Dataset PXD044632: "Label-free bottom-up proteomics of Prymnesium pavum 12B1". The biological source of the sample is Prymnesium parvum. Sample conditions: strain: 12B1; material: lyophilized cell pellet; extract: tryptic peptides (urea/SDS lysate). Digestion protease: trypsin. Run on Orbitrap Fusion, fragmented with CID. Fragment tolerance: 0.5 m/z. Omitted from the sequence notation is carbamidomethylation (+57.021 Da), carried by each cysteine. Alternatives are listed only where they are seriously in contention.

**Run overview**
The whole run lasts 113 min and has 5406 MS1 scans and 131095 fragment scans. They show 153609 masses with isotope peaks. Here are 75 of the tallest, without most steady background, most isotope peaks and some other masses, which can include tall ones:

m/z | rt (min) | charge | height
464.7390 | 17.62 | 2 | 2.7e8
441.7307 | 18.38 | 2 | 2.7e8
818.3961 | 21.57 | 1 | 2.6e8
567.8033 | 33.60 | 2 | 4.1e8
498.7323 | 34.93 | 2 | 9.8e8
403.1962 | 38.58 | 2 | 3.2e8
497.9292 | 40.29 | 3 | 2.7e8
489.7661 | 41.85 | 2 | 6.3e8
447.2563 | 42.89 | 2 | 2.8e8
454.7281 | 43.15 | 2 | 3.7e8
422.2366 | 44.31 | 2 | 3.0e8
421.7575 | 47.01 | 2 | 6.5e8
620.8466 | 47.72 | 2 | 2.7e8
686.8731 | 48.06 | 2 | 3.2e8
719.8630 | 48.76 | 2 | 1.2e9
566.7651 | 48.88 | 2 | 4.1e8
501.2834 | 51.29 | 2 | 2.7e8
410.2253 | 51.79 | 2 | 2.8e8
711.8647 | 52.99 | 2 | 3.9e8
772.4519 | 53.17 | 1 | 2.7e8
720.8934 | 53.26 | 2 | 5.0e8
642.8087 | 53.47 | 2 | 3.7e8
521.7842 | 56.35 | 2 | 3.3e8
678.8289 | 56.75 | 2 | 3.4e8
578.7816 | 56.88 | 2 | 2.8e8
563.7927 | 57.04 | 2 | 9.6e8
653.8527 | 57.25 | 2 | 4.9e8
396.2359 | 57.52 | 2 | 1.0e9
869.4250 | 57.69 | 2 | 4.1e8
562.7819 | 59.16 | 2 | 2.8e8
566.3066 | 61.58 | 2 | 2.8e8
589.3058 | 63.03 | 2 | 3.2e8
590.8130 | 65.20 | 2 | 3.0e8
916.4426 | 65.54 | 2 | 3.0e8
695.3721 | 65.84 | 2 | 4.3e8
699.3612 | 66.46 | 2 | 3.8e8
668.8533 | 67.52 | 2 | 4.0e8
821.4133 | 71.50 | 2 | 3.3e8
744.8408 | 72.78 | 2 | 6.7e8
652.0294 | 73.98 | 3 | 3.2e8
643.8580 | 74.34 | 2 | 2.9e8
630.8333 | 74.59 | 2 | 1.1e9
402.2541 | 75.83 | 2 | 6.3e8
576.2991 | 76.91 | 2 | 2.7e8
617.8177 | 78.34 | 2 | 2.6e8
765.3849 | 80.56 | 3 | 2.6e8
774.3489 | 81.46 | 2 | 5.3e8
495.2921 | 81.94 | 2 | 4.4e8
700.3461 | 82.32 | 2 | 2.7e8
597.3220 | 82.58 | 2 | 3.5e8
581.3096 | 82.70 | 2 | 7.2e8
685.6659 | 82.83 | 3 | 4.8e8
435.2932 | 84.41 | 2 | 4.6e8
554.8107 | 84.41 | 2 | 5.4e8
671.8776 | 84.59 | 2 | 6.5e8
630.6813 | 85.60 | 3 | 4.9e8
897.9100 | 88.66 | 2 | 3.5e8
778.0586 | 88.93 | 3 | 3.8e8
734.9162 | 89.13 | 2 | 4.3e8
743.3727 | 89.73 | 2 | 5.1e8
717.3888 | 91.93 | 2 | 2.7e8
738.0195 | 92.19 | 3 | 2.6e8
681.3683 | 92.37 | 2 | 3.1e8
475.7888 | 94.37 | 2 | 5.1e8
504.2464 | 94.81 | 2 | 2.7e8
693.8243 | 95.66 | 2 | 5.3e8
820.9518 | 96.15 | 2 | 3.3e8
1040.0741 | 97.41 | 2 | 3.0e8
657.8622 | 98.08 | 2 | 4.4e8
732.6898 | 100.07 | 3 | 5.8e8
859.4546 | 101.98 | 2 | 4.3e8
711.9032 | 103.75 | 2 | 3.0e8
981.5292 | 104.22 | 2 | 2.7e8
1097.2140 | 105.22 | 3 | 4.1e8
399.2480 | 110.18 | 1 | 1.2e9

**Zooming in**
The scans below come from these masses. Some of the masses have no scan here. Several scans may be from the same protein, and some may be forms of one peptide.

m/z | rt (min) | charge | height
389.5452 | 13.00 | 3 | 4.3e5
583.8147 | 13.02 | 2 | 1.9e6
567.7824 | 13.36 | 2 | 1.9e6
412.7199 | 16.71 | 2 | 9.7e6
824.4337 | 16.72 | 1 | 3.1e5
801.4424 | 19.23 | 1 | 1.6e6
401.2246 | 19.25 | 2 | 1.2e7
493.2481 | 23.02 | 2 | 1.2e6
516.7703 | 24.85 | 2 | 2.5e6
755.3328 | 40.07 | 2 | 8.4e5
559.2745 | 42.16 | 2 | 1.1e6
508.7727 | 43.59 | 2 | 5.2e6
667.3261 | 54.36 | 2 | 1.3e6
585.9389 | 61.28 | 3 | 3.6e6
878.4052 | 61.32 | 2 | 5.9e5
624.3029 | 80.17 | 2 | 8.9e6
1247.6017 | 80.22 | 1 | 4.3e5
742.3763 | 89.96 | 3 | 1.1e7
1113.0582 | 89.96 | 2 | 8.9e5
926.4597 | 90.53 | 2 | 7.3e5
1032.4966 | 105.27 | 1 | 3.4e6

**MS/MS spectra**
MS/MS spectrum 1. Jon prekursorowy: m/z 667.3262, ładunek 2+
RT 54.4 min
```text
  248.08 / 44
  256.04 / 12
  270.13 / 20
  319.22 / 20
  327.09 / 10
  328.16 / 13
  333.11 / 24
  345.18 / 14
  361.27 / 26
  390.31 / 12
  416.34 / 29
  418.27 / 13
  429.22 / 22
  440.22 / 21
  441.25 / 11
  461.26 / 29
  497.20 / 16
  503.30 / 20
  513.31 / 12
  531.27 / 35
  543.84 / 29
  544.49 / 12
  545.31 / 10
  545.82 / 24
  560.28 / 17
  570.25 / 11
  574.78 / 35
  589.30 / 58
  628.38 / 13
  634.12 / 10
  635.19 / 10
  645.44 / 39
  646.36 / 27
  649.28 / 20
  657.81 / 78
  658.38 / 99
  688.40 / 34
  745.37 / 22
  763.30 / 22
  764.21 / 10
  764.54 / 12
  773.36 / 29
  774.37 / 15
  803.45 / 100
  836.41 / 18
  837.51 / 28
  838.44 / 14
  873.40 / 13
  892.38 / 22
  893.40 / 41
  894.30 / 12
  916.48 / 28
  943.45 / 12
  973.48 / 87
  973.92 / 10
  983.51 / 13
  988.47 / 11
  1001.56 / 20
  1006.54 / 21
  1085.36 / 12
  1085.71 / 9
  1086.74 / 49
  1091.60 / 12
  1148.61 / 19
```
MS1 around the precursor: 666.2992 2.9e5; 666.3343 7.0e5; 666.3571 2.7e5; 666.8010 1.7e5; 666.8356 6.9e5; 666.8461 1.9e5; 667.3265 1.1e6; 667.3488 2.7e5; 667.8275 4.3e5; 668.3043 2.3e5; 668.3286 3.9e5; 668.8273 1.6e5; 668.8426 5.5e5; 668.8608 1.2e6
Rank 1: SCIGLDVQQTGR (secure, 99%)
Fragment assignments:
```text
  248.08 / 44 b2
  256.04 / 12 unassigned
  270.13 / 20 unassigned
  319.22 / 20 unassigned
  327.09 / 10 unassigned
  328.16 / 13 unassigned
  333.11 / 24 y3 or a3
  345.18 / 14 unassigned
  361.27 / 26 b3
  390.31 / 12 unassigned
  416.34 / 29 unassigned
  418.27 / 13 b4
  429.22 / 22 unassigned
  440.22 / 21 unassigned
  441.25 / 11 unassigned
  461.26 / 29 y4
  497.20 / 16 unassigned
  503.30 / 20 a5
  513.31 / 12 b5-H2O
  531.27 / 35 b5
  543.84 / 29 y10^2+
  544.49 / 12 unassigned
  545.31 / 10 unassigned
  545.82 / 24 unassigned
  560.28 / 17 unassigned
  570.25 / 11 unassigned
  574.78 / 35 unassigned
  589.30 / 58 y5
  628.38 / 13 b6-H2O
  634.12 / 10 unassigned
  635.19 / 10 unassigned
  645.44 / 39 unassigned
  646.36 / 27 unassigned
  649.28 / 20 unassigned
  657.81 / 78 unassigned
  658.38 / 99 p-H2O^2+
  688.40 / 34 y6
  745.37 / 22 b7
  763.30 / 22 unassigned
  764.21 / 10 unassigned
  764.54 / 12 unassigned
  773.36 / 29 unassigned
  774.37 / 15 unassigned
  803.45 / 100 y7
  836.41 / 18 unassigned
  837.51 / 28 unassigned
  838.44 / 14 unassigned
  873.40 / 13 b8
  892.38 / 22 unassigned
  893.40 / 41 unassigned
  894.30 / 12 unassigned
  916.48 / 28 y8
  943.45 / 12 unassigned
  973.48 / 87 y9
  973.92 / 10 unassigned
  983.51 / 13 b9-H2O
  988.47 / 11 unassigned
  1001.56 / 20 b9
  1006.54 / 21 unassigned
  1085.36 / 12 unassigned
  1085.71 / 9 unassigned
  1086.74 / 49 y10
  1091.60 / 12 unassigned
  1148.61 / 19 unassigned
```

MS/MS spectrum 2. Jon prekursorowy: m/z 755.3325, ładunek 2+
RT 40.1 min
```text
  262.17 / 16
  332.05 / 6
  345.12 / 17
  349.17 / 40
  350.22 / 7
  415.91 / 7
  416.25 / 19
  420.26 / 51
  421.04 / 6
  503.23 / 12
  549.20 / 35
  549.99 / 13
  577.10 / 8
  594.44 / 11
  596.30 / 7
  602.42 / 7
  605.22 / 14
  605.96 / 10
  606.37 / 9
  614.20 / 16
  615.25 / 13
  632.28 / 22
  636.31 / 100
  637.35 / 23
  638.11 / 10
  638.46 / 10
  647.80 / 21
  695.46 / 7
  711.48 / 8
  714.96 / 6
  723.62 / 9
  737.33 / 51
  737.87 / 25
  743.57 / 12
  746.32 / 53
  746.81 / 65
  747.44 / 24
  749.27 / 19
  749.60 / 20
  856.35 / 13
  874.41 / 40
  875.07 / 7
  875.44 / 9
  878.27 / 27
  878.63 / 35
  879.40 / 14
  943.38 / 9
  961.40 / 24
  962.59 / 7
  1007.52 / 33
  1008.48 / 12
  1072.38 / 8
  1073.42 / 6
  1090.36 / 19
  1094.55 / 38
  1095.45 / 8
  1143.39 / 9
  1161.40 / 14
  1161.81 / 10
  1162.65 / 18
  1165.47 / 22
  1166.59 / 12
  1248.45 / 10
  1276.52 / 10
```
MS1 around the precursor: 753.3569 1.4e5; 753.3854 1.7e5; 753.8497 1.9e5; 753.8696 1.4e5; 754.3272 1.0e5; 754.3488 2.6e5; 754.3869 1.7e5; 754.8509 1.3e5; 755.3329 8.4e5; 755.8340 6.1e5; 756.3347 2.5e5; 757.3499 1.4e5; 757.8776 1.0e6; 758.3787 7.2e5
Rank 1: SEQASEELSEASSR (secure, 99%)
Fragment assignments:
```text
  262.17 / 16 y2
  332.05 / 6 y3-NH3
  345.12 / 17 b3
  349.17 / 40 y3
  350.22 / 7 y3 M+1
  415.91 / 7 unassigned
  416.25 / 19 b4
  420.26 / 51 y4
  421.04 / 6 unassigned
  503.23 / 12 b5
  549.20 / 35 y5
  549.99 / 13 unassigned
  577.10 / 8 unassigned
  594.44 / 11 unassigned
  596.30 / 7 unassigned
  602.42 / 7 unassigned
  605.22 / 14 unassigned
  605.96 / 10 unassigned
  606.37 / 9 unassigned
  614.20 / 16 b6-H2O
  615.25 / 13 unassigned
  632.28 / 22 b6
  636.31 / 100 y6
  637.35 / 23 y6 M+1
  638.11 / 10 unassigned
  638.46 / 10 unassigned
  647.80 / 21 unassigned
  695.46 / 7 unassigned
  711.48 / 8 unassigned
  714.96 / 6 unassigned
  723.62 / 9 unassigned
  737.33 / 51 unassigned
  737.87 / 25 unassigned
  743.57 / 12 unassigned
  746.32 / 53 unassigned
  746.81 / 65 p-H2O^2+
  747.44 / 24 unassigned
  749.27 / 19 y7
  749.60 / 20 unassigned
  856.35 / 13 b8-H2O
  874.41 / 40 b8
  875.07 / 7 unassigned
  875.44 / 9 unassigned
  878.27 / 27 unassigned
  878.63 / 35 y8
  879.40 / 14 unassigned
  943.38 / 9 b9-H2O
  961.40 / 24 b9
  962.59 / 7 b9 M+1
  1007.52 / 33 y9
  1008.48 / 12 y9 M+1
  1072.38 / 8 b10-H2O
  1073.42 / 6 unassigned
  1090.36 / 19 b10
  1094.55 / 38 y10
  1095.45 / 8 y10 M+1
  1143.39 / 9 unassigned
  1161.40 / 14 b11
  1161.81 / 10 unassigned
  1162.65 / 18 unassigned
  1165.47 / 22 y11
  1166.59 / 12 y11 M+1
  1248.45 / 10 b12
  1276.52 / 10 unassigned
```

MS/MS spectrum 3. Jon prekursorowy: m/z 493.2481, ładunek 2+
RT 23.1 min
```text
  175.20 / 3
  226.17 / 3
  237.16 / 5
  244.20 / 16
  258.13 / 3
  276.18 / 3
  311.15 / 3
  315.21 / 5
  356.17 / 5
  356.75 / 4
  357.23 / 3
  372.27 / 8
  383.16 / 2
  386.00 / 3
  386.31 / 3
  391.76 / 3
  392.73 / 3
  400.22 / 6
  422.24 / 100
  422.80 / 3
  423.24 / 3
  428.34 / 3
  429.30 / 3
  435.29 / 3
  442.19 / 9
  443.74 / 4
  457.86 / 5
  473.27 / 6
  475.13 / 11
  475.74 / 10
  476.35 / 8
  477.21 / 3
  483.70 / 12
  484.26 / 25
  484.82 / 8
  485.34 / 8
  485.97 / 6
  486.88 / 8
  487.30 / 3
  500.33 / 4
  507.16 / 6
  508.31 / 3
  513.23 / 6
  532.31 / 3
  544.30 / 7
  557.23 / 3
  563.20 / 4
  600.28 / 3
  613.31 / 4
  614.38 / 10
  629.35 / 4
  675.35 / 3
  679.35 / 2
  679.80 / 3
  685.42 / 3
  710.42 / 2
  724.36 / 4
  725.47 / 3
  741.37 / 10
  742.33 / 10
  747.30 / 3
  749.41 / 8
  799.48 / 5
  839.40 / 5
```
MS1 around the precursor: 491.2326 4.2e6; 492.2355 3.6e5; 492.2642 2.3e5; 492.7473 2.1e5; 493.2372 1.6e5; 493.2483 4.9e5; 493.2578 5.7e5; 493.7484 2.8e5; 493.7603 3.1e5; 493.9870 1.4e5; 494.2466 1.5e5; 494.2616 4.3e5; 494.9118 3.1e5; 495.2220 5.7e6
Rank 1: ADNAELGAPK (secure, 99%)
Fragment assignments:
```text
  175.20 / 3 unassigned
  226.17 / 3 y2-H2O
  237.16 / 5 unassigned
  244.20 / 16 y2
  258.13 / 3 unassigned
  276.18 / 3 unassigned
  311.15 / 3 unassigned
  315.21 / 5 y3
  356.17 / 5 unassigned
  356.75 / 4 unassigned
  357.23 / 3 unassigned
  372.27 / 8 unassigned
  383.16 / 2 unassigned
  386.00 / 3 unassigned
  386.31 / 3 unassigned
  391.76 / 3 unassigned
  392.73 / 3 unassigned
  400.22 / 6 unassigned
  422.24 / 100 unassigned
  422.80 / 3 unassigned
  423.24 / 3 unassigned
  428.34 / 3 unassigned
  429.30 / 3 unassigned
  435.29 / 3 unassigned
  442.19 / 9 unassigned
  443.74 / 4 unassigned
  457.86 / 5 unassigned
  473.27 / 6 a5
  475.13 / 11 unassigned
  475.74 / 10 unassigned
  476.35 / 8 unassigned
  477.21 / 3 unassigned
  483.70 / 12 unassigned
  484.26 / 25 unassigned
  484.82 / 8 unassigned
  485.34 / 8 y5
  485.97 / 6 unassigned
  486.88 / 8 unassigned
  487.30 / 3 unassigned
  500.33 / 4 unassigned
  507.16 / 6 unassigned
  508.31 / 3 unassigned
  513.23 / 6 unassigned
  532.31 / 3 unassigned
  544.30 / 7 unassigned
  557.23 / 3 unassigned
  563.20 / 4 unassigned
  600.28 / 3 unassigned
  613.31 / 4 unassigned
  614.38 / 10 y6
  629.35 / 4 unassigned
  675.35 / 3 unassigned
  679.35 / 2 unassigned
  679.80 / 3 unassigned
  685.42 / 3 y7
  710.42 / 2 unassigned
  724.36 / 4 b8-H2O
  725.47 / 3 unassigned
  741.37 / 10 unassigned
  742.33 / 10 b8
  747.30 / 3 unassigned
  749.41 / 8 unassigned
  799.48 / 5 y8
  839.40 / 5 b9
```

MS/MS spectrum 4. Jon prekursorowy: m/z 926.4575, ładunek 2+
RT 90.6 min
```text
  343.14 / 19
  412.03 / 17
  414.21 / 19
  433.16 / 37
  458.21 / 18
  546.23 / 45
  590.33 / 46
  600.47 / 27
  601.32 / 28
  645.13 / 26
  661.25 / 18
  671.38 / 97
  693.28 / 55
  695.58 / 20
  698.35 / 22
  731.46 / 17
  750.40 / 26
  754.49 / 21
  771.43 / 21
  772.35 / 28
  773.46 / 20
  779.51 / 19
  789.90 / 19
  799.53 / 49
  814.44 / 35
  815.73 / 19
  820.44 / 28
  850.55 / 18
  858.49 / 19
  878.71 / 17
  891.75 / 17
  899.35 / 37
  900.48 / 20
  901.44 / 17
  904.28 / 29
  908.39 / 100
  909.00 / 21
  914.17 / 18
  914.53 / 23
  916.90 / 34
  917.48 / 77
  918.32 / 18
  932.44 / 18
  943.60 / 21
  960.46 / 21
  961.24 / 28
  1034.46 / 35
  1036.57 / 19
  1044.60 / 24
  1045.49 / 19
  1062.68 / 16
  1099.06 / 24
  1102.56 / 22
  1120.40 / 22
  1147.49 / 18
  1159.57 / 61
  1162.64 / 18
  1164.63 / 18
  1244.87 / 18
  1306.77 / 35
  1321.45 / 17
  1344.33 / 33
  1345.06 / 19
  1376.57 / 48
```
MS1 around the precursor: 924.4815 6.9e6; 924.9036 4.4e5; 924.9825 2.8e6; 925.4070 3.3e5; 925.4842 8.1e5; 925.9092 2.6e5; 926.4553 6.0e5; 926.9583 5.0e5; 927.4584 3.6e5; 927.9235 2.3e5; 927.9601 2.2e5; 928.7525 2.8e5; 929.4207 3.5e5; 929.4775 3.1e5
Rank 1: not identified

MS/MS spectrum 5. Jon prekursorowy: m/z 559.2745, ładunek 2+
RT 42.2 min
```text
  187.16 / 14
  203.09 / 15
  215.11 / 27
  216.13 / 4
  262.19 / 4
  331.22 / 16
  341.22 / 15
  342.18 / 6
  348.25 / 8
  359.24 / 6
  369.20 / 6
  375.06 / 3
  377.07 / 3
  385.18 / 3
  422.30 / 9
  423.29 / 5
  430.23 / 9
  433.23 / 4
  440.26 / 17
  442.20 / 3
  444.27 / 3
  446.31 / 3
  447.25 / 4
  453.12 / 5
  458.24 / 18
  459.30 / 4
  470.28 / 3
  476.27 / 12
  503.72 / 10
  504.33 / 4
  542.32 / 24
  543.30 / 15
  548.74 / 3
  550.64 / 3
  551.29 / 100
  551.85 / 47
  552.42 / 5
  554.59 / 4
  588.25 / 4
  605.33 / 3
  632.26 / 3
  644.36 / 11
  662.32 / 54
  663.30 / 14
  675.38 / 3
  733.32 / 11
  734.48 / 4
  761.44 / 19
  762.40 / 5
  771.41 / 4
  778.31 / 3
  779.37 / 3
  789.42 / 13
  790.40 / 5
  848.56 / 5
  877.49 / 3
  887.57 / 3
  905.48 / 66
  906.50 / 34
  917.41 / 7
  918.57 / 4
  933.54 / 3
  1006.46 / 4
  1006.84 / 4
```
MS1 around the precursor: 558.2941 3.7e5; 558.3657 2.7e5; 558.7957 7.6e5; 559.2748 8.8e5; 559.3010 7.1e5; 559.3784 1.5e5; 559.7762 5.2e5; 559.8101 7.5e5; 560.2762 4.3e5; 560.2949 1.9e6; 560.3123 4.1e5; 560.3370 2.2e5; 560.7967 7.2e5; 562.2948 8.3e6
Rank 1: unknown

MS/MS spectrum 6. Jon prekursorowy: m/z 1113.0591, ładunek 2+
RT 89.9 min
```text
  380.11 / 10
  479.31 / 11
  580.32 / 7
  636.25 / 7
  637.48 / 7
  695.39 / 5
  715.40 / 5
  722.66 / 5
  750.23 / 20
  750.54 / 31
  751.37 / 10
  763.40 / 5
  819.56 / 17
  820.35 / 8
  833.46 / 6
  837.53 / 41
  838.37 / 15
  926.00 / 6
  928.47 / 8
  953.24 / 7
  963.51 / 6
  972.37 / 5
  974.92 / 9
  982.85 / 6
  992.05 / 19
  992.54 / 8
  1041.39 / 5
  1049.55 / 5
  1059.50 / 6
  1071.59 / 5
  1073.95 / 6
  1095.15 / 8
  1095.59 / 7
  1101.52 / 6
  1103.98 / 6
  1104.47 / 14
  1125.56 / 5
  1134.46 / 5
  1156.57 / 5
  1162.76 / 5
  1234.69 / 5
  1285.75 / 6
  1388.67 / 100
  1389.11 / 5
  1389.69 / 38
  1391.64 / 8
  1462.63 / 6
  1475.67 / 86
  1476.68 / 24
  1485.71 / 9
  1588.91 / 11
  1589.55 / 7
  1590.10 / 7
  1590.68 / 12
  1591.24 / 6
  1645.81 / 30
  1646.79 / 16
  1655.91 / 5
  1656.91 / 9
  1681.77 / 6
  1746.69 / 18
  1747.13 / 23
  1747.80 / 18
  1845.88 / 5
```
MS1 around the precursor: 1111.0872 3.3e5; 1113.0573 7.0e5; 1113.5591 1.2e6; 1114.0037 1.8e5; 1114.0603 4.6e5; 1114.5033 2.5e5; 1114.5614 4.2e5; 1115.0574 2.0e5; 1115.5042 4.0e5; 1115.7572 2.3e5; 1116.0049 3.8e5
Rank 1: IEHVTGLSPEAQEAQEFLAR (secure, 99%)
Fragment assignments:
```text
  380.11 / 10 b3
  479.31 / 11 b4
  580.32 / 7 b5
  636.25 / 7 unassigned
  637.48 / 7 unassigned
  695.39 / 5 unassigned
  715.40 / 5 unassigned
  722.66 / 5 unassigned
  750.23 / 20 unassigned
  750.54 / 31 b7
  751.37 / 10 b7 M+1
  763.40 / 5 y6
  819.56 / 17 b8-H2O
  820.35 / 8 unassigned
  833.46 / 6 unassigned
  837.53 / 41 b8
  838.37 / 15 b8 M+1
  926.00 / 6 unassigned
  928.47 / 8 unassigned
  953.24 / 7 unassigned
  963.51 / 6 y8
  972.37 / 5 unassigned
  974.92 / 9 unassigned
  982.85 / 6 unassigned
  992.05 / 19 y18^2+
  992.54 / 8 unassigned
  1041.39 / 5 unassigned
  1049.55 / 5 unassigned
  1059.50 / 6 unassigned
  1071.59 / 5 unassigned
  1073.95 / 6 unassigned
  1095.15 / 8 unassigned
  1095.59 / 7 unassigned
  1101.52 / 6 unassigned
  1103.98 / 6 p-H2O^2+
  1104.47 / 14 unassigned
  1125.56 / 5 unassigned
  1134.46 / 5 b11
  1156.57 / 5 unassigned
  1162.76 / 5 y10
  1234.69 / 5 a12
  1285.75 / 6 unassigned
  1388.67 / 100 y12
  1389.11 / 5 unassigned
  1389.69 / 38 unassigned
  1391.64 / 8 b13
  1462.63 / 6 b14
  1475.67 / 86 y13
  1476.68 / 24 y13 M+1
  1485.71 / 9 unassigned
  1588.91 / 11 y14
  1589.55 / 7 unassigned
  1590.10 / 7 unassigned
  1590.68 / 12 b15
  1591.24 / 6 unassigned
  1645.81 / 30 y15
  1646.79 / 16 y15 M+1
  1655.91 / 5 unassigned
  1656.91 / 9 unassigned
  1681.77 / 6 unassigned
  1746.69 / 18 unassigned
  1747.13 / 23 y16
  1747.80 / 18 unassigned
  1845.88 / 5 y17
```

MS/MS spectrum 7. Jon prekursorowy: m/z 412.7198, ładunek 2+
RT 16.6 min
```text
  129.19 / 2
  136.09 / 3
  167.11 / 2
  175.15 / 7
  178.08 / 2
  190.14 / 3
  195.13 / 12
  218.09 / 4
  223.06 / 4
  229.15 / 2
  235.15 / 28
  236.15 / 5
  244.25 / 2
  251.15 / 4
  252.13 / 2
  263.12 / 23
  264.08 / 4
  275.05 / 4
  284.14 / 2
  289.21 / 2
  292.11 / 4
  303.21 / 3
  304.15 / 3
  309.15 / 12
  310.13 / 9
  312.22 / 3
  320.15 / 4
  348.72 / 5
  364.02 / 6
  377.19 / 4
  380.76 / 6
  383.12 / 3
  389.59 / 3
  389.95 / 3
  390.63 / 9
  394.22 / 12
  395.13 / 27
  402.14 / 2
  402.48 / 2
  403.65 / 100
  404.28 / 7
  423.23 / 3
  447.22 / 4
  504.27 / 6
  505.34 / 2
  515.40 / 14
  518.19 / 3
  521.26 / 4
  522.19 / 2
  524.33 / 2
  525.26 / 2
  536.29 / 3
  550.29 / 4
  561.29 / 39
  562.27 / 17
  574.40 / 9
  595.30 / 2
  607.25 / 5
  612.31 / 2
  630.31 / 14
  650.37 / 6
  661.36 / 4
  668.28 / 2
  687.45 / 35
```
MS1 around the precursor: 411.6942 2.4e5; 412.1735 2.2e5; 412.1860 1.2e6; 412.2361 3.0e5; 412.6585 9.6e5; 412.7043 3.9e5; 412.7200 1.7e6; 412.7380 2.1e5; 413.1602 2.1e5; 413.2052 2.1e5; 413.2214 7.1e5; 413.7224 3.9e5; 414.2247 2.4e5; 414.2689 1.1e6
Rank 1: HGDLLNR (secure, 99%)
Fragment assignments:
```text
  129.19 / 2 unassigned
  136.09 / 3 unassigned
  167.11 / 2 a2
  175.15 / 7 y1
  178.08 / 2 unassigned
  190.14 / 3 unassigned
  195.13 / 12 b2
  218.09 / 4 unassigned
  223.06 / 4 unassigned
  229.15 / 2 unassigned
  235.15 / 28 unassigned
  236.15 / 5 unassigned
  244.25 / 2 unassigned
  251.15 / 4 unassigned
  252.13 / 2 unassigned
  263.12 / 23 unassigned
  264.08 / 4 unassigned
  275.05 / 4 unassigned
  284.14 / 2 unassigned
  289.21 / 2 y2
  292.11 / 4 b3-H2O
  303.21 / 3 unassigned
  304.15 / 3 unassigned
  309.15 / 12 unassigned
  310.13 / 9 b3
  312.22 / 3 unassigned
  320.15 / 4 unassigned
  348.72 / 5 unassigned
  364.02 / 6 unassigned
  377.19 / 4 unassigned
  380.76 / 6 unassigned
  383.12 / 3 unassigned
  389.59 / 3 unassigned
  389.95 / 3 unassigned
  390.63 / 9 unassigned
  394.22 / 12 unassigned
  395.13 / 27 unassigned
  402.14 / 2 unassigned
  402.48 / 2 unassigned
  403.65 / 100 p-H2O^2+
  404.28 / 7 unassigned
  423.23 / 3 b4
  447.22 / 4 unassigned
  504.27 / 6 unassigned
  505.34 / 2 unassigned
  515.40 / 14 y4
  518.19 / 3 unassigned
  521.26 / 4 unassigned
  522.19 / 2 unassigned
  524.33 / 2 unassigned
  525.26 / 2 unassigned
  536.29 / 3 b5
  550.29 / 4 unassigned
  561.29 / 39 unassigned
  562.27 / 17 unassigned
  574.40 / 9 unassigned
  595.30 / 2 unassigned
  607.25 / 5 unassigned
  612.31 / 2 unassigned
  630.31 / 14 y5
  650.37 / 6 b6
  661.36 / 4 unassigned
  668.28 / 2 unassigned
  687.45 / 35 y6
```

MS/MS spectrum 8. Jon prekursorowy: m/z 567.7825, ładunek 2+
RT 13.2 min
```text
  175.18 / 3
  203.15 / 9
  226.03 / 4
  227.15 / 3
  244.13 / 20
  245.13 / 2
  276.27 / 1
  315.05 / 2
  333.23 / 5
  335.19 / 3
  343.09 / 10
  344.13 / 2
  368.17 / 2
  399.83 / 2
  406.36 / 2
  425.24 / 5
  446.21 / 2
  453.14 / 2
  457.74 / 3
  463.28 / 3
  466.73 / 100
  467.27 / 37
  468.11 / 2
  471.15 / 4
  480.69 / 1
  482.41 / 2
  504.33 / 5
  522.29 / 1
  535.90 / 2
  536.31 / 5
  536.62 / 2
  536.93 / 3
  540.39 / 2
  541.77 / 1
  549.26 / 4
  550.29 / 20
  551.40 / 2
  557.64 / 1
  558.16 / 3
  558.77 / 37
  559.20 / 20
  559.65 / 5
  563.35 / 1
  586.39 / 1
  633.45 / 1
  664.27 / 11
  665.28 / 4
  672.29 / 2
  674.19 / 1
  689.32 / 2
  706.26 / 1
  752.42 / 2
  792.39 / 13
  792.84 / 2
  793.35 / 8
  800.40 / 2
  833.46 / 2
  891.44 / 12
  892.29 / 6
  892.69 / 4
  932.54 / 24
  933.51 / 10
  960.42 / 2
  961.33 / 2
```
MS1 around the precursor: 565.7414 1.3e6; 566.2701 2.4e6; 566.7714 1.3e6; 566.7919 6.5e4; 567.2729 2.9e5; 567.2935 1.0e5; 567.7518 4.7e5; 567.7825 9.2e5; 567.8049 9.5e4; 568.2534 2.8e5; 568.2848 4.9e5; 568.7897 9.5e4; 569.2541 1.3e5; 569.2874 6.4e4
Rank 1: TTPEAATGATSK (probable, 90%)
Fragment assignments:
```text
  175.18 / 3 a2
  203.15 / 9 b2
  226.03 / 4 unassigned
  227.15 / 3 unassigned
  244.13 / 20 unassigned
  245.13 / 2 unassigned
  276.27 / 1 unassigned
  315.05 / 2 unassigned
  333.23 / 5 unassigned
  335.19 / 3 y3
  343.09 / 10 unassigned
  344.13 / 2 unassigned
  368.17 / 2 unassigned
  399.83 / 2 unassigned
  406.36 / 2 unassigned
  425.24 / 5 unassigned
  446.21 / 2 y5-NH3
  453.14 / 2 unassigned
  457.74 / 3 unassigned
  463.28 / 3 y5
  466.73 / 100 y10^2+
  467.27 / 37 unassigned
  468.11 / 2 unassigned
  471.15 / 4 unassigned
  480.69 / 1 unassigned
  482.41 / 2 unassigned
  504.33 / 5 unassigned
  522.29 / 1 unassigned
  535.90 / 2 unassigned
  536.31 / 5 unassigned
  536.62 / 2 unassigned
  536.93 / 3 unassigned
  540.39 / 2 unassigned
  541.77 / 1 unassigned
  549.26 / 4 unassigned
  550.29 / 20 unassigned
  551.40 / 2 unassigned
  557.64 / 1 unassigned
  558.16 / 3 unassigned
  558.77 / 37 p-H2O^2+
  559.20 / 20 unassigned
  559.65 / 5 unassigned
  563.35 / 1 unassigned
  586.39 / 1 unassigned
  633.45 / 1 unassigned
  664.27 / 11 unassigned
  665.28 / 4 unassigned
  672.29 / 2 unassigned
  674.19 / 1 unassigned
  689.32 / 2 unassigned
  706.26 / 1 unassigned
  752.42 / 2 unassigned
  792.39 / 13 unassigned
  792.84 / 2 unassigned
  793.35 / 8 unassigned
  800.40 / 2 unassigned
  833.46 / 2 unassigned
  891.44 / 12 unassigned
  892.29 / 6 unassigned
  892.69 / 4 unassigned
  932.54 / 24 y10
  933.51 / 10 y10 M+1
  960.42 / 2 unassigned
  961.33 / 2 unassigned
```

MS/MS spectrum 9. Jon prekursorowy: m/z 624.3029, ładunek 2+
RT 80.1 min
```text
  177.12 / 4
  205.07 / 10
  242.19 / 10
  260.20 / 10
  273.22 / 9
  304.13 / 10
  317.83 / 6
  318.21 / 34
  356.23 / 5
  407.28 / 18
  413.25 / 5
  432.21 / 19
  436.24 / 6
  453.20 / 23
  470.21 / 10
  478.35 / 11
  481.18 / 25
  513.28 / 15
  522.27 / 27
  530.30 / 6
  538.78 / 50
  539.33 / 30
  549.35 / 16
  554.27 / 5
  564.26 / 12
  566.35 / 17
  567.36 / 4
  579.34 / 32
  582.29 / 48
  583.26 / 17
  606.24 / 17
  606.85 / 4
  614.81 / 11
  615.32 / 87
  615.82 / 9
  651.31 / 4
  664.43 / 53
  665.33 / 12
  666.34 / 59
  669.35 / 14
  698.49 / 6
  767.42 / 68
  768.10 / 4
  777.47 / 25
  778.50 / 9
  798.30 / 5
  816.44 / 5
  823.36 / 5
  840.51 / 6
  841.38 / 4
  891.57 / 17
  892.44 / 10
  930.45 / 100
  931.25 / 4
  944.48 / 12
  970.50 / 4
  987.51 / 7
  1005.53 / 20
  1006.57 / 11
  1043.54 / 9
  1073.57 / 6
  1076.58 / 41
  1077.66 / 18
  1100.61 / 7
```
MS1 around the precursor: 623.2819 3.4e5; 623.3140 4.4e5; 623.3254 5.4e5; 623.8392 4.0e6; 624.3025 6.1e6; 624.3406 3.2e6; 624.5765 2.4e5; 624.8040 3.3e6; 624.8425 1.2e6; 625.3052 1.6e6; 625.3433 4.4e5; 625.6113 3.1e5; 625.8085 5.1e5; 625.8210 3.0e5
Rank 1: GFIYTSFQER (secure, 99%)
Fragment assignments:
```text
  177.12 / 4 a2
  205.07 / 10 b2
  242.19 / 10 unassigned
  260.20 / 10 unassigned
  273.22 / 9 unassigned
  304.13 / 10 y2
  317.83 / 6 unassigned
  318.21 / 34 b3
  356.23 / 5 unassigned
  407.28 / 18 unassigned
  413.25 / 5 unassigned
  432.21 / 19 y3
  436.24 / 6 unassigned
  453.20 / 23 a4
  470.21 / 10 unassigned
  478.35 / 11 unassigned
  481.18 / 25 b4
  513.28 / 15 y8-H2O^2+
  522.27 / 27 y8^2+
  530.30 / 6 unassigned
  538.78 / 50 unassigned
  539.33 / 30 unassigned
  549.35 / 16 unassigned
  554.27 / 5 a5
  564.26 / 12 b5-H2O
  566.35 / 17 unassigned
  567.36 / 4 unassigned
  579.34 / 32 y4
  582.29 / 48 b5
  583.26 / 17 b5 M+1
  606.24 / 17 unassigned
  606.85 / 4 unassigned
  614.81 / 11 unassigned
  615.32 / 87 p-H2O^2+
  615.82 / 9 unassigned
  651.31 / 4 b6-H2O
  664.43 / 53 unassigned
  665.33 / 12 unassigned
  666.34 / 59 y5
  669.35 / 14 b6
  698.49 / 6 unassigned
  767.42 / 68 y6
  768.10 / 4 unassigned
  777.47 / 25 unassigned
  778.50 / 9 unassigned
  798.30 / 5 b7-H2O
  816.44 / 5 b7
  823.36 / 5 unassigned
  840.51 / 6 unassigned
  841.38 / 4 unassigned
  891.57 / 17 unassigned
  892.44 / 10 unassigned
  930.45 / 100 y7
  931.25 / 4 unassigned
  944.48 / 12 b8
  970.50 / 4 unassigned
  987.51 / 7 unassigned
  1005.53 / 20 unassigned
  1006.57 / 11 unassigned
  1043.54 / 9 y8
  1073.57 / 6 b9
  1076.58 / 41 unassigned
  1077.66 / 18 unassigned
  1100.61 / 7 unassigned
```

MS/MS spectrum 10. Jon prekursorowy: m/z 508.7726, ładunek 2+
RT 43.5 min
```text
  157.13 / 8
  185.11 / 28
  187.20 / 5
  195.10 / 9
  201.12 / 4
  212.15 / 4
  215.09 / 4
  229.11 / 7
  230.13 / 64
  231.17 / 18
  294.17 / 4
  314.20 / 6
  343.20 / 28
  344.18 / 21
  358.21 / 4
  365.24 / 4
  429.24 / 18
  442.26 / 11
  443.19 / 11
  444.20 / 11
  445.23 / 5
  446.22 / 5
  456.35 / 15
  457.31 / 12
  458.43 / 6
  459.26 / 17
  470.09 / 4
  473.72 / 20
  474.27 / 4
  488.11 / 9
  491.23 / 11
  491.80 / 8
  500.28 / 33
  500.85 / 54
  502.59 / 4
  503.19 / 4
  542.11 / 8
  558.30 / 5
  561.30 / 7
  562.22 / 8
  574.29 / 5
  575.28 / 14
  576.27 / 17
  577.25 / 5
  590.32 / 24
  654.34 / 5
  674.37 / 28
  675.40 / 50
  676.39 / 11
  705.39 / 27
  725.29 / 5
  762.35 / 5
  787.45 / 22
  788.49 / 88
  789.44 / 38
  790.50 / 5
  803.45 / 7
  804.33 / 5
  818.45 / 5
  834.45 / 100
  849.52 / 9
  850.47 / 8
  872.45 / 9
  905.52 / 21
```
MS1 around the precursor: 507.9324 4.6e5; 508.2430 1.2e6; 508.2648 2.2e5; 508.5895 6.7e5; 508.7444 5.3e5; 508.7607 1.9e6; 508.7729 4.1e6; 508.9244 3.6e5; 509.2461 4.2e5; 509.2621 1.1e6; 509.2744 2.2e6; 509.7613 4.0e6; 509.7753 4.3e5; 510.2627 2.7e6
Rank 1: TQIVMPAEK (secure, 98%)
Fragment assignments:
```text
  157.13 / 8 unassigned
  185.11 / 28 unassigned
  187.20 / 5 unassigned
  195.10 / 9 unassigned
  201.12 / 4 unassigned
  212.15 / 4 b2-H2O
  215.09 / 4 unassigned
  229.11 / 7 unassigned
  230.13 / 64 b2
  231.17 / 18 unassigned
  294.17 / 4 unassigned
  314.20 / 6 unassigned
  343.20 / 28 b3
  344.18 / 21 unassigned
  358.21 / 4 unassigned
  365.24 / 4 unassigned
  429.24 / 18 unassigned
  442.26 / 11 b4
  443.19 / 11 unassigned
  444.20 / 11 y4
  445.23 / 5 unassigned
  446.22 / 5 unassigned
  456.35 / 15 unassigned
  457.31 / 12 unassigned
  458.43 / 6 unassigned
  459.26 / 17 unassigned
  470.09 / 4 unassigned
  473.72 / 20 unassigned
  474.27 / 4 unassigned
  488.11 / 9 unassigned
  491.23 / 11 unassigned
  491.80 / 8 unassigned
  500.28 / 33 unassigned
  500.85 / 54 unassigned
  502.59 / 4 unassigned
  503.19 / 4 unassigned
  542.11 / 8 unassigned
  558.30 / 5 y5-NH3
  561.30 / 7 unassigned
  562.22 / 8 unassigned
  574.29 / 5 unassigned
  575.28 / 14 y5
  576.27 / 17 unassigned
  577.25 / 5 unassigned
  590.32 / 24 unassigned
  654.34 / 5 unassigned
  674.37 / 28 y6
  675.40 / 50 unassigned
  676.39 / 11 unassigned
  705.39 / 27 unassigned
  725.29 / 5 unassigned
  762.35 / 5 unassigned
  787.45 / 22 y7
  788.49 / 88 unassigned
  789.44 / 38 unassigned
  790.50 / 5 unassigned
  803.45 / 7 unassigned
  804.33 / 5 unassigned
  818.45 / 5 unassigned
  834.45 / 100 unassigned
  849.52 / 9 unassigned
  850.47 / 8 unassigned
  872.45 / 9 unassigned
  905.52 / 21 unassigned
```

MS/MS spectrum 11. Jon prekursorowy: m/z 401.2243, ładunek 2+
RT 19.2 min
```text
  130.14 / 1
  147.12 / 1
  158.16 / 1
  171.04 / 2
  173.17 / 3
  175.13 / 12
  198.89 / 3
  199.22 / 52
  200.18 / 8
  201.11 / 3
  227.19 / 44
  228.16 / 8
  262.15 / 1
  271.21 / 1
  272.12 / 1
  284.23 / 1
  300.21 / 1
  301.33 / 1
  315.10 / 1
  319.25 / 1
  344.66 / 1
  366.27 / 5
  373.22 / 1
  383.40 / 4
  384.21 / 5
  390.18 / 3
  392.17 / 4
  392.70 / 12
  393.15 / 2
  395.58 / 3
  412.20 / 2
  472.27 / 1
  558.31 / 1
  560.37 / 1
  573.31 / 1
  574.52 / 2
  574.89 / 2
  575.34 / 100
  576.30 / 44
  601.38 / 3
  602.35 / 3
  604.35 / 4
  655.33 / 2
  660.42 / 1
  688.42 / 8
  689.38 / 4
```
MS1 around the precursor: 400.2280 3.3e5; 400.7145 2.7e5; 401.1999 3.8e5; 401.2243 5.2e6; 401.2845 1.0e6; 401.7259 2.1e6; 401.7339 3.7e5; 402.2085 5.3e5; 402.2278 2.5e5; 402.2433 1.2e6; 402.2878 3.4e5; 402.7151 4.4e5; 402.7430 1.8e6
Rank 1: LLGQAGDK (secure, 99%)
Fragment assignments:
```text
  130.14 / 1 unassigned
  147.12 / 1 unassigned
  158.16 / 1 unassigned
  171.04 / 2 unassigned
  173.17 / 3 unassigned
  175.13 / 12 unassigned
  198.89 / 3 unassigned
  199.22 / 52 a2
  200.18 / 8 unassigned
  201.11 / 3 unassigned
  227.19 / 44 b2
  228.16 / 8 unassigned
  262.15 / 1 unassigned
  271.21 / 1 unassigned
  272.12 / 1 unassigned
  284.23 / 1 unassigned
  300.21 / 1 unassigned
  301.33 / 1 unassigned
  315.10 / 1 unassigned
  319.25 / 1 unassigned
  344.66 / 1 unassigned
  366.27 / 5 unassigned
  373.22 / 1 unassigned
  383.40 / 4 unassigned
  384.21 / 5 a4
  390.18 / 3 y4
  392.17 / 4 p-H2O^2+
  392.70 / 12 unassigned
  393.15 / 2 unassigned
  395.58 / 3 unassigned
  412.20 / 2 unassigned
  472.27 / 1 unassigned
  558.31 / 1 unassigned
  560.37 / 1 unassigned
  573.31 / 1 unassigned
  574.52 / 2 unassigned
  574.89 / 2 unassigned
  575.34 / 100 y6
  576.30 / 44 y6 M+1
  601.38 / 3 unassigned
  602.35 / 3 unassigned
  604.35 / 4 unassigned
  655.33 / 2 unassigned
  660.42 / 1 unassigned
  688.42 / 8 y7
  689.38 / 4 y7 M+1
```

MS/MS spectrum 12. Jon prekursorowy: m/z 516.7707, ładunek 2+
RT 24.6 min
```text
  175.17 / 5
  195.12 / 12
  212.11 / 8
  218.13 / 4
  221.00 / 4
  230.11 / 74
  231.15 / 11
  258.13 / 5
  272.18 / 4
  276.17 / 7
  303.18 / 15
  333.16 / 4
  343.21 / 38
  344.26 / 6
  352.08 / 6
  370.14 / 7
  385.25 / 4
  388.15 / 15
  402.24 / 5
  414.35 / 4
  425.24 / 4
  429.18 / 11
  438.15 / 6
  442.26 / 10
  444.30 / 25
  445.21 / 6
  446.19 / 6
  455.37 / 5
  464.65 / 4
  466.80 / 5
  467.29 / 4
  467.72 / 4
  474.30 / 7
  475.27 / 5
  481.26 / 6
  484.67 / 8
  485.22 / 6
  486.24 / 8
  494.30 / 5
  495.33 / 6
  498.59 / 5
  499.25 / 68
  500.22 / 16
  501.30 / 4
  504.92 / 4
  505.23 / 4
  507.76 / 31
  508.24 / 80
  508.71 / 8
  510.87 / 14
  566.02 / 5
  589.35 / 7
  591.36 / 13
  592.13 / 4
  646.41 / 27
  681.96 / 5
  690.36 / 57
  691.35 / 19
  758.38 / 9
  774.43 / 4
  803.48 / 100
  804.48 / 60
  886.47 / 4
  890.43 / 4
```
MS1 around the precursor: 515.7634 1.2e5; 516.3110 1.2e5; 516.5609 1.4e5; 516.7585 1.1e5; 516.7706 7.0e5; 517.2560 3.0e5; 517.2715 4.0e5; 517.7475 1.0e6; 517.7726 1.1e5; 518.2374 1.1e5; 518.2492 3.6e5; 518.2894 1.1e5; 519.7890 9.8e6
Against scan 10, the neutral mass is about 16.00 Da heavier. Shared peaks include scan 10's b2, b3, b4 and y4. Moved by the same mass: that scan's y5 to 591.36, y6 to 690.36, y7 to 803.48.
Rank 1: TQIVM[+15.9949]PAEK (secure, 99%)
Fragment assignments:
```text
  175.17 / 5 unassigned
  195.12 / 12 unassigned
  212.11 / 8 b2-H2O
  218.13 / 4 unassigned
  221.00 / 4 unassigned
  230.11 / 74 b2
  231.15 / 11 unassigned
  258.13 / 5 y2-H2O
  272.18 / 4 unassigned
  276.17 / 7 y2
  303.18 / 15 unassigned
  333.16 / 4 unassigned
  343.21 / 38 b3
  344.26 / 6 unassigned
  352.08 / 6 unassigned
  370.14 / 7 unassigned
  385.25 / 4 unassigned
  388.15 / 15 unassigned
  402.24 / 5 y7^2+
  414.35 / 4 unassigned
  425.24 / 4 b4-NH3
  429.18 / 11 unassigned
  438.15 / 6 unassigned
  442.26 / 10 b4
  444.30 / 25 y4
  445.21 / 6 y4 M+1
  446.19 / 6 unassigned
  455.37 / 5 unassigned
  464.65 / 4 unassigned
  466.80 / 5 unassigned
  467.29 / 4 unassigned
  467.72 / 4 unassigned
  474.30 / 7 unassigned
  475.27 / 5 unassigned
  481.26 / 6 unassigned
  484.67 / 8 unassigned
  485.22 / 6 unassigned
  486.24 / 8 unassigned
  494.30 / 5 unassigned
  495.33 / 6 unassigned
  498.59 / 5 unassigned
  499.25 / 68 unassigned
  500.22 / 16 unassigned
  501.30 / 4 unassigned
  504.92 / 4 unassigned
  505.23 / 4 unassigned
  507.76 / 31 unassigned
  508.24 / 80 p-H2O^2+
  508.71 / 8 unassigned
  510.87 / 14 unassigned
  566.02 / 5 unassigned
  589.35 / 7 b5
  591.36 / 13 y5
  592.13 / 4 unassigned
  646.41 / 27 unassigned
  681.96 / 5 unassigned
  690.36 / 57 y6
  691.35 / 19 y6 M+1
  758.38 / 9 unassigned
  774.43 / 4 unassigned
  803.48 / 100 y7
  804.48 / 60 y7 M+1
  886.47 / 4 b8
  890.43 / 4 unassigned
```

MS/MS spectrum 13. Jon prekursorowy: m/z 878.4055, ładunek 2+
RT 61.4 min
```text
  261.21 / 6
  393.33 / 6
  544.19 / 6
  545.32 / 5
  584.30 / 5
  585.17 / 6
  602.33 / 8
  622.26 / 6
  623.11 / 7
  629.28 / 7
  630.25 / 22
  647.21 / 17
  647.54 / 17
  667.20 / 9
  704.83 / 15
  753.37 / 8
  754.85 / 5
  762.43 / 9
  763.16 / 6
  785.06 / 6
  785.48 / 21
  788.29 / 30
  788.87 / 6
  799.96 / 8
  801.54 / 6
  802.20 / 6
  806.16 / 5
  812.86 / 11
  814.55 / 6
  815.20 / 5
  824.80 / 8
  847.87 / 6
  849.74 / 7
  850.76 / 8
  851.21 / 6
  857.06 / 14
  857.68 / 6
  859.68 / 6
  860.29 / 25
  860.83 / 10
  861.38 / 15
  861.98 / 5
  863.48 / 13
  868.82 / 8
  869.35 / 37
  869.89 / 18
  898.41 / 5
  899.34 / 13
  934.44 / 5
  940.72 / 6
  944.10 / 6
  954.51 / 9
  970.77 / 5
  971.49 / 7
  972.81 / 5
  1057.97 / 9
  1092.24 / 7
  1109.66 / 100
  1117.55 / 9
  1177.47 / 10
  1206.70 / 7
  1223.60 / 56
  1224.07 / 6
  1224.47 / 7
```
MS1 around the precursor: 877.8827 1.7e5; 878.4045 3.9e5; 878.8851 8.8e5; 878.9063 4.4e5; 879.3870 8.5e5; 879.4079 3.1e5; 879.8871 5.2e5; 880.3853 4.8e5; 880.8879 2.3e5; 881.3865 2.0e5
Rank 1: MTDGKNPNLYNDFAR (secure, 99%)
Fragment assignments:
```text
  261.21 / 6 unassigned
  393.33 / 6 y3
  544.19 / 6 unassigned
  545.32 / 5 unassigned
  584.30 / 5 unassigned
  585.17 / 6 unassigned
  602.33 / 8 unassigned
  622.26 / 6 y5
  623.11 / 7 unassigned
  629.28 / 7 b6-H2O
  630.25 / 22 b6-NH3
  647.21 / 17 unassigned
  647.54 / 17 b6
  667.20 / 9 unassigned
  704.83 / 15 y12^2+
  753.37 / 8 unassigned
  754.85 / 5 unassigned
  762.43 / 9 y13^2+
  763.16 / 6 unassigned
  785.06 / 6 unassigned
  785.48 / 21 y6
  788.29 / 30 unassigned
  788.87 / 6 unassigned
  799.96 / 8 unassigned
  801.54 / 6 unassigned
  802.20 / 6 unassigned
  806.16 / 5 unassigned
  812.86 / 11 y14^2+
  814.55 / 6 unassigned
  815.20 / 5 unassigned
  824.80 / 8 unassigned
  847.87 / 6 unassigned
  849.74 / 7 unassigned
  850.76 / 8 unassigned
  851.21 / 6 unassigned
  857.06 / 14 unassigned
  857.68 / 6 unassigned
  859.68 / 6 unassigned
  860.29 / 25 unassigned
  860.83 / 10 unassigned
  861.38 / 15 unassigned
  861.98 / 5 unassigned
  863.48 / 13 unassigned
  868.82 / 8 unassigned
  869.35 / 37 p-H2O^2+
  869.89 / 18 unassigned
  898.41 / 5 y7
  899.34 / 13 unassigned
  934.44 / 5 unassigned
  940.72 / 6 unassigned
  944.10 / 6 unassigned
  954.51 / 9 b9-NH3
  970.77 / 5 unassigned
  971.49 / 7 b9
  972.81 / 5 unassigned
  1057.97 / 9 unassigned
  1092.24 / 7 unassigned
  1109.66 / 100 y9
  1117.55 / 9 b10-NH3
  1177.47 / 10 unassigned
  1206.70 / 7 y10-NH3
  1223.60 / 56 y10
  1224.07 / 6 unassigned
  1224.47 / 7 unassigned
```

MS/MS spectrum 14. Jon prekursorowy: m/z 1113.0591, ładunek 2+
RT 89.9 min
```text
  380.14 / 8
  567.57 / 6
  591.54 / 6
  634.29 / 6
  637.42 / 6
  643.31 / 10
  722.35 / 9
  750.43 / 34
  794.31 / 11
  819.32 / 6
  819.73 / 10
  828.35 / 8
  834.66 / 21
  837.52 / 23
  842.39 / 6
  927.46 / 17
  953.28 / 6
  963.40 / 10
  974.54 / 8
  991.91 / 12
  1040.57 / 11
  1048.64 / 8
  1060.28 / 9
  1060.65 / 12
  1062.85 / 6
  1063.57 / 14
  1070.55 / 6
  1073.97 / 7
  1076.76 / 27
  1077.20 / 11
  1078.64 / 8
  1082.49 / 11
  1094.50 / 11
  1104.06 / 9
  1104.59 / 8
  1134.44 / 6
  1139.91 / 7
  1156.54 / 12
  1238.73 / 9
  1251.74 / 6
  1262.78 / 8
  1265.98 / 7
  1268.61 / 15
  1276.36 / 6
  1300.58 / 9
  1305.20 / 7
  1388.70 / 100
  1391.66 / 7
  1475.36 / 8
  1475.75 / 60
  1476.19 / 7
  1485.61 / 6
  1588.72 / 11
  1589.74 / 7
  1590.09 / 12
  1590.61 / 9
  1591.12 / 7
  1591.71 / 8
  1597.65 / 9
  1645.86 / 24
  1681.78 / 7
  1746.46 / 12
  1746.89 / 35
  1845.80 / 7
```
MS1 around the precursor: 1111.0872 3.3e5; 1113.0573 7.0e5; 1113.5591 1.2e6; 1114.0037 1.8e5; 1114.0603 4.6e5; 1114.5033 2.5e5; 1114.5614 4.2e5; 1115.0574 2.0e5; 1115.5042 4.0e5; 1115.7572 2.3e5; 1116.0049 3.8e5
The same precursor as scan 6 and at about the same time. The peaks in common include scan 6's b13, y8, y12, y13, y14, y15, y16 and y18^2+.
Rank 1: IEHVTGLSPEAQEAQEFLAR (secure, 99%)
Fragment assignments:
```text
  380.14 / 8 b3
  567.57 / 6 unassigned
  591.54 / 6 unassigned
  634.29 / 6 unassigned
  637.42 / 6 b6
  643.31 / 10 unassigned
  722.35 / 9 a7
  750.43 / 34 b7
  794.31 / 11 unassigned
  819.32 / 6 b8-H2O
  819.73 / 10 unassigned
  828.35 / 8 unassigned
  834.66 / 21 y7
  837.52 / 23 b8
  842.39 / 6 unassigned
  927.46 / 17 unassigned
  953.28 / 6 unassigned
  963.40 / 10 y8
  974.54 / 8 unassigned
  991.91 / 12 y18^2+
  1040.57 / 11 unassigned
  1048.64 / 8 unassigned
  1060.28 / 9 unassigned
  1060.65 / 12 unassigned
  1062.85 / 6 unassigned
  1063.57 / 14 b10
  1070.55 / 6 unassigned
  1073.97 / 7 unassigned
  1076.76 / 27 unassigned
  1077.20 / 11 unassigned
  1078.64 / 8 unassigned
  1082.49 / 11 unassigned
  1094.50 / 11 unassigned
  1104.06 / 9 p-H2O^2+
  1104.59 / 8 unassigned
  1134.44 / 6 unassigned
  1139.91 / 7 unassigned
  1156.54 / 12 unassigned
  1238.73 / 9 unassigned
  1251.74 / 6 unassigned
  1262.78 / 8 b12
  1265.98 / 7 unassigned
  1268.61 / 15 unassigned
  1276.36 / 6 unassigned
  1300.58 / 9 unassigned
  1305.20 / 7 unassigned
  1388.70 / 100 y12
  1391.66 / 7 b13
  1475.36 / 8 unassigned
  1475.75 / 60 y13
  1476.19 / 7 unassigned
  1485.61 / 6 unassigned
  1588.72 / 11 y14
  1589.74 / 7 y14 M+1
  1590.09 / 12 unassigned
  1590.61 / 9 unassigned
  1591.12 / 7 unassigned
  1591.71 / 8 unassigned
  1597.65 / 9 unassigned
  1645.86 / 24 y15
  1681.78 / 7 unassigned
  1746.46 / 12 unassigned
  1746.89 / 35 y16
  1845.80 / 7 unassigned
```

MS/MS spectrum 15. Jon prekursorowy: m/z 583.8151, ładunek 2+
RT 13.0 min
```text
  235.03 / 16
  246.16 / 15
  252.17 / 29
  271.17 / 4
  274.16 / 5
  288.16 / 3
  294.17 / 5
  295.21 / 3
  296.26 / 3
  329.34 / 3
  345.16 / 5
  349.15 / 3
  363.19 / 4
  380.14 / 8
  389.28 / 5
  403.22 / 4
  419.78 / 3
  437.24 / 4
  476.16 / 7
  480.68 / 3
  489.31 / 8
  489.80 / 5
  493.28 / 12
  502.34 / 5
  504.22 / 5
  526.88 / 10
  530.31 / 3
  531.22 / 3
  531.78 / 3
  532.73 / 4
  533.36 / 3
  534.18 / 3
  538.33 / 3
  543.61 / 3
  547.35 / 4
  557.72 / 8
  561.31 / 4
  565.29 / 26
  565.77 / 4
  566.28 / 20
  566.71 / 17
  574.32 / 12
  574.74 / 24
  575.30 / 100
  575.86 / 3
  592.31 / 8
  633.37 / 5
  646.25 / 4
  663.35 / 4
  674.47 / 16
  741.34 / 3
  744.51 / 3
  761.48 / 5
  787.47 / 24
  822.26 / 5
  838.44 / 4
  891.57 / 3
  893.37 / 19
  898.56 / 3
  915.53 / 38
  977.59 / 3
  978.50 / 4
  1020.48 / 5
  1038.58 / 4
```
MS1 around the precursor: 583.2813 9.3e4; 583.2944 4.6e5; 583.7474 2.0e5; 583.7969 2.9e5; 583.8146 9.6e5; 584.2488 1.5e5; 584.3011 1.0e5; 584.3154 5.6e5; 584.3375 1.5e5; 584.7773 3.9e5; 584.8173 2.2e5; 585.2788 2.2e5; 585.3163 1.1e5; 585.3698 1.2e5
Rank 1: NHQLVATNAAK (secure, 99%)
Fragment assignments:
```text
  235.03 / 16 b2-NH3
  246.16 / 15 unassigned
  252.17 / 29 b2
  271.17 / 4 y3-H2O
  274.16 / 5 unassigned
  288.16 / 3 unassigned
  294.17 / 5 unassigned
  295.21 / 3 unassigned
  296.26 / 3 unassigned
  329.34 / 3 unassigned
  345.16 / 5 unassigned
  349.15 / 3 unassigned
  363.19 / 4 b3-NH3
  380.14 / 8 b3
  389.28 / 5 unassigned
  403.22 / 4 y4
  419.78 / 3 unassigned
  437.24 / 4 unassigned
  476.16 / 7 b4-NH3
  480.68 / 3 unassigned
  489.31 / 8 unassigned
  489.80 / 5 unassigned
  493.28 / 12 b4
  502.34 / 5 unassigned
  504.22 / 5 y5
  526.88 / 10 y10^2+
  530.31 / 3 unassigned
  531.22 / 3 unassigned
  531.78 / 3 unassigned
  532.73 / 4 unassigned
  533.36 / 3 unassigned
  534.18 / 3 unassigned
  538.33 / 3 unassigned
  543.61 / 3 unassigned
  547.35 / 4 unassigned
  557.72 / 8 unassigned
  561.31 / 4 unassigned
  565.29 / 26 unassigned
  565.77 / 4 unassigned
  566.28 / 20 unassigned
  566.71 / 17 unassigned
  574.32 / 12 b5-H2O
  574.74 / 24 p-H2O^2+
  575.30 / 100 y6
  575.86 / 3 unassigned
  592.31 / 8 b5
  633.37 / 5 unassigned
  646.25 / 4 b6-NH3
  663.35 / 4 b6
  674.47 / 16 y7
  741.34 / 3 unassigned
  744.51 / 3 unassigned
  761.48 / 5 unassigned
  787.47 / 24 y8
  822.26 / 5 unassigned
  838.44 / 4 unassigned
  891.57 / 3 unassigned
  893.37 / 19 unassigned
  898.56 / 3 y9-NH3
  915.53 / 38 y9
  977.59 / 3 unassigned
  978.50 / 4 unassigned
  1020.48 / 5 b10
  1038.58 / 4 unassigned
```

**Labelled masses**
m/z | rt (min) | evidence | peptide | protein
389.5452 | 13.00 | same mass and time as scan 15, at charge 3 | NHQLVATNAAK | histidine kinase (A0AB34JSY6)
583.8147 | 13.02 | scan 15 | NHQLVATNAAK | histidine kinase (A0AB34JSY6)
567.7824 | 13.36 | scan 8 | TTPEAATGATSK | histidine kinase (A0AB34JSY6)
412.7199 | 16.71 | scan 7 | HGDLLNR | Acyl-[acyl-carrier-protein] desaturase (A0AB34JQP6)
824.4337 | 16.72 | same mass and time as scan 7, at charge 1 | HGDLLNR | Acyl-[acyl-carrier-protein] desaturase (A0AB34JQP6)
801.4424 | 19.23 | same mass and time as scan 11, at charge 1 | LLGQAGDK | Acyl-[acyl-carrier-protein] desaturase (A0AB34JQP6)
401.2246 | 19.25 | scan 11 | LLGQAGDK | Acyl-[acyl-carrier-protein] desaturase (A0AB34JQP6)
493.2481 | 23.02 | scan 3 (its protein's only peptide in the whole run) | ADNAELGAPK | Cyclic nucleotide-binding domain-containing protein (A0AB34II84) (rests on one peptide)
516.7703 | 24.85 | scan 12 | TQIVM[+15.9949]PAEK | Acyl-[acyl-carrier-protein] desaturase (A0AB34JQP6)
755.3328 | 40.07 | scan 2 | SEQASEELSEASSR | PDZ domain-containing protein (A0AB34JNM7)
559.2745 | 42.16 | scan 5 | unknown | -
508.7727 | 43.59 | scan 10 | TQIVMPAEK | Acyl-[acyl-carrier-protein] desaturase (A0AB34JQP6)
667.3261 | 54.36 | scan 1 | SCIGLDVQQTGR | histidine kinase (A0AB34JSY6)
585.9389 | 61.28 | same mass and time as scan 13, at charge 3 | MTDGKNPNLYNDFAR | Acyl-[acyl-carrier-protein] desaturase (A0AB34JQP6)
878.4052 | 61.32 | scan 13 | MTDGKNPNLYNDFAR | Acyl-[acyl-carrier-protein] desaturase (A0AB34JQP6)
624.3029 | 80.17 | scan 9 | GFIYTSFQER | Acyl-[acyl-carrier-protein] desaturase (A0AB34JQP6)
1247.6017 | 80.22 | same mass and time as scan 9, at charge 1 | GFIYTSFQER | Acyl-[acyl-carrier-protein] desaturase (A0AB34JQP6)
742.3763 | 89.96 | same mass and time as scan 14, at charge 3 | IEHVTGLSPEAQEAQEFLAR | Acyl-[acyl-carrier-protein] desaturase (A0AB34JQP6)
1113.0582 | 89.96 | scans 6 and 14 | IEHVTGLSPEAQEAQEFLAR | Acyl-[acyl-carrier-protein] desaturase (A0AB34JQP6)
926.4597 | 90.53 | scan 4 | unknown | -
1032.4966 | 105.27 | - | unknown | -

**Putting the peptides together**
- Scans 1, 8 and 15: 3 peptides of histidine kinase (AB1Y20_010543, A0AB34JSY6). These scans cover residues 95-106, 378-388 and 785-796 of its 956 residues.
- Scans 6, 7, 9, 10, 11, 12, 13 and 14: 6 peptides of Acyl-[acyl-carrier-protein] desaturase (AB1Y20_017947, A0AB34JQP6). These scans cover residues 187-193, 229-238, 250-257, 302-325 and 351-370 of its 404 residues.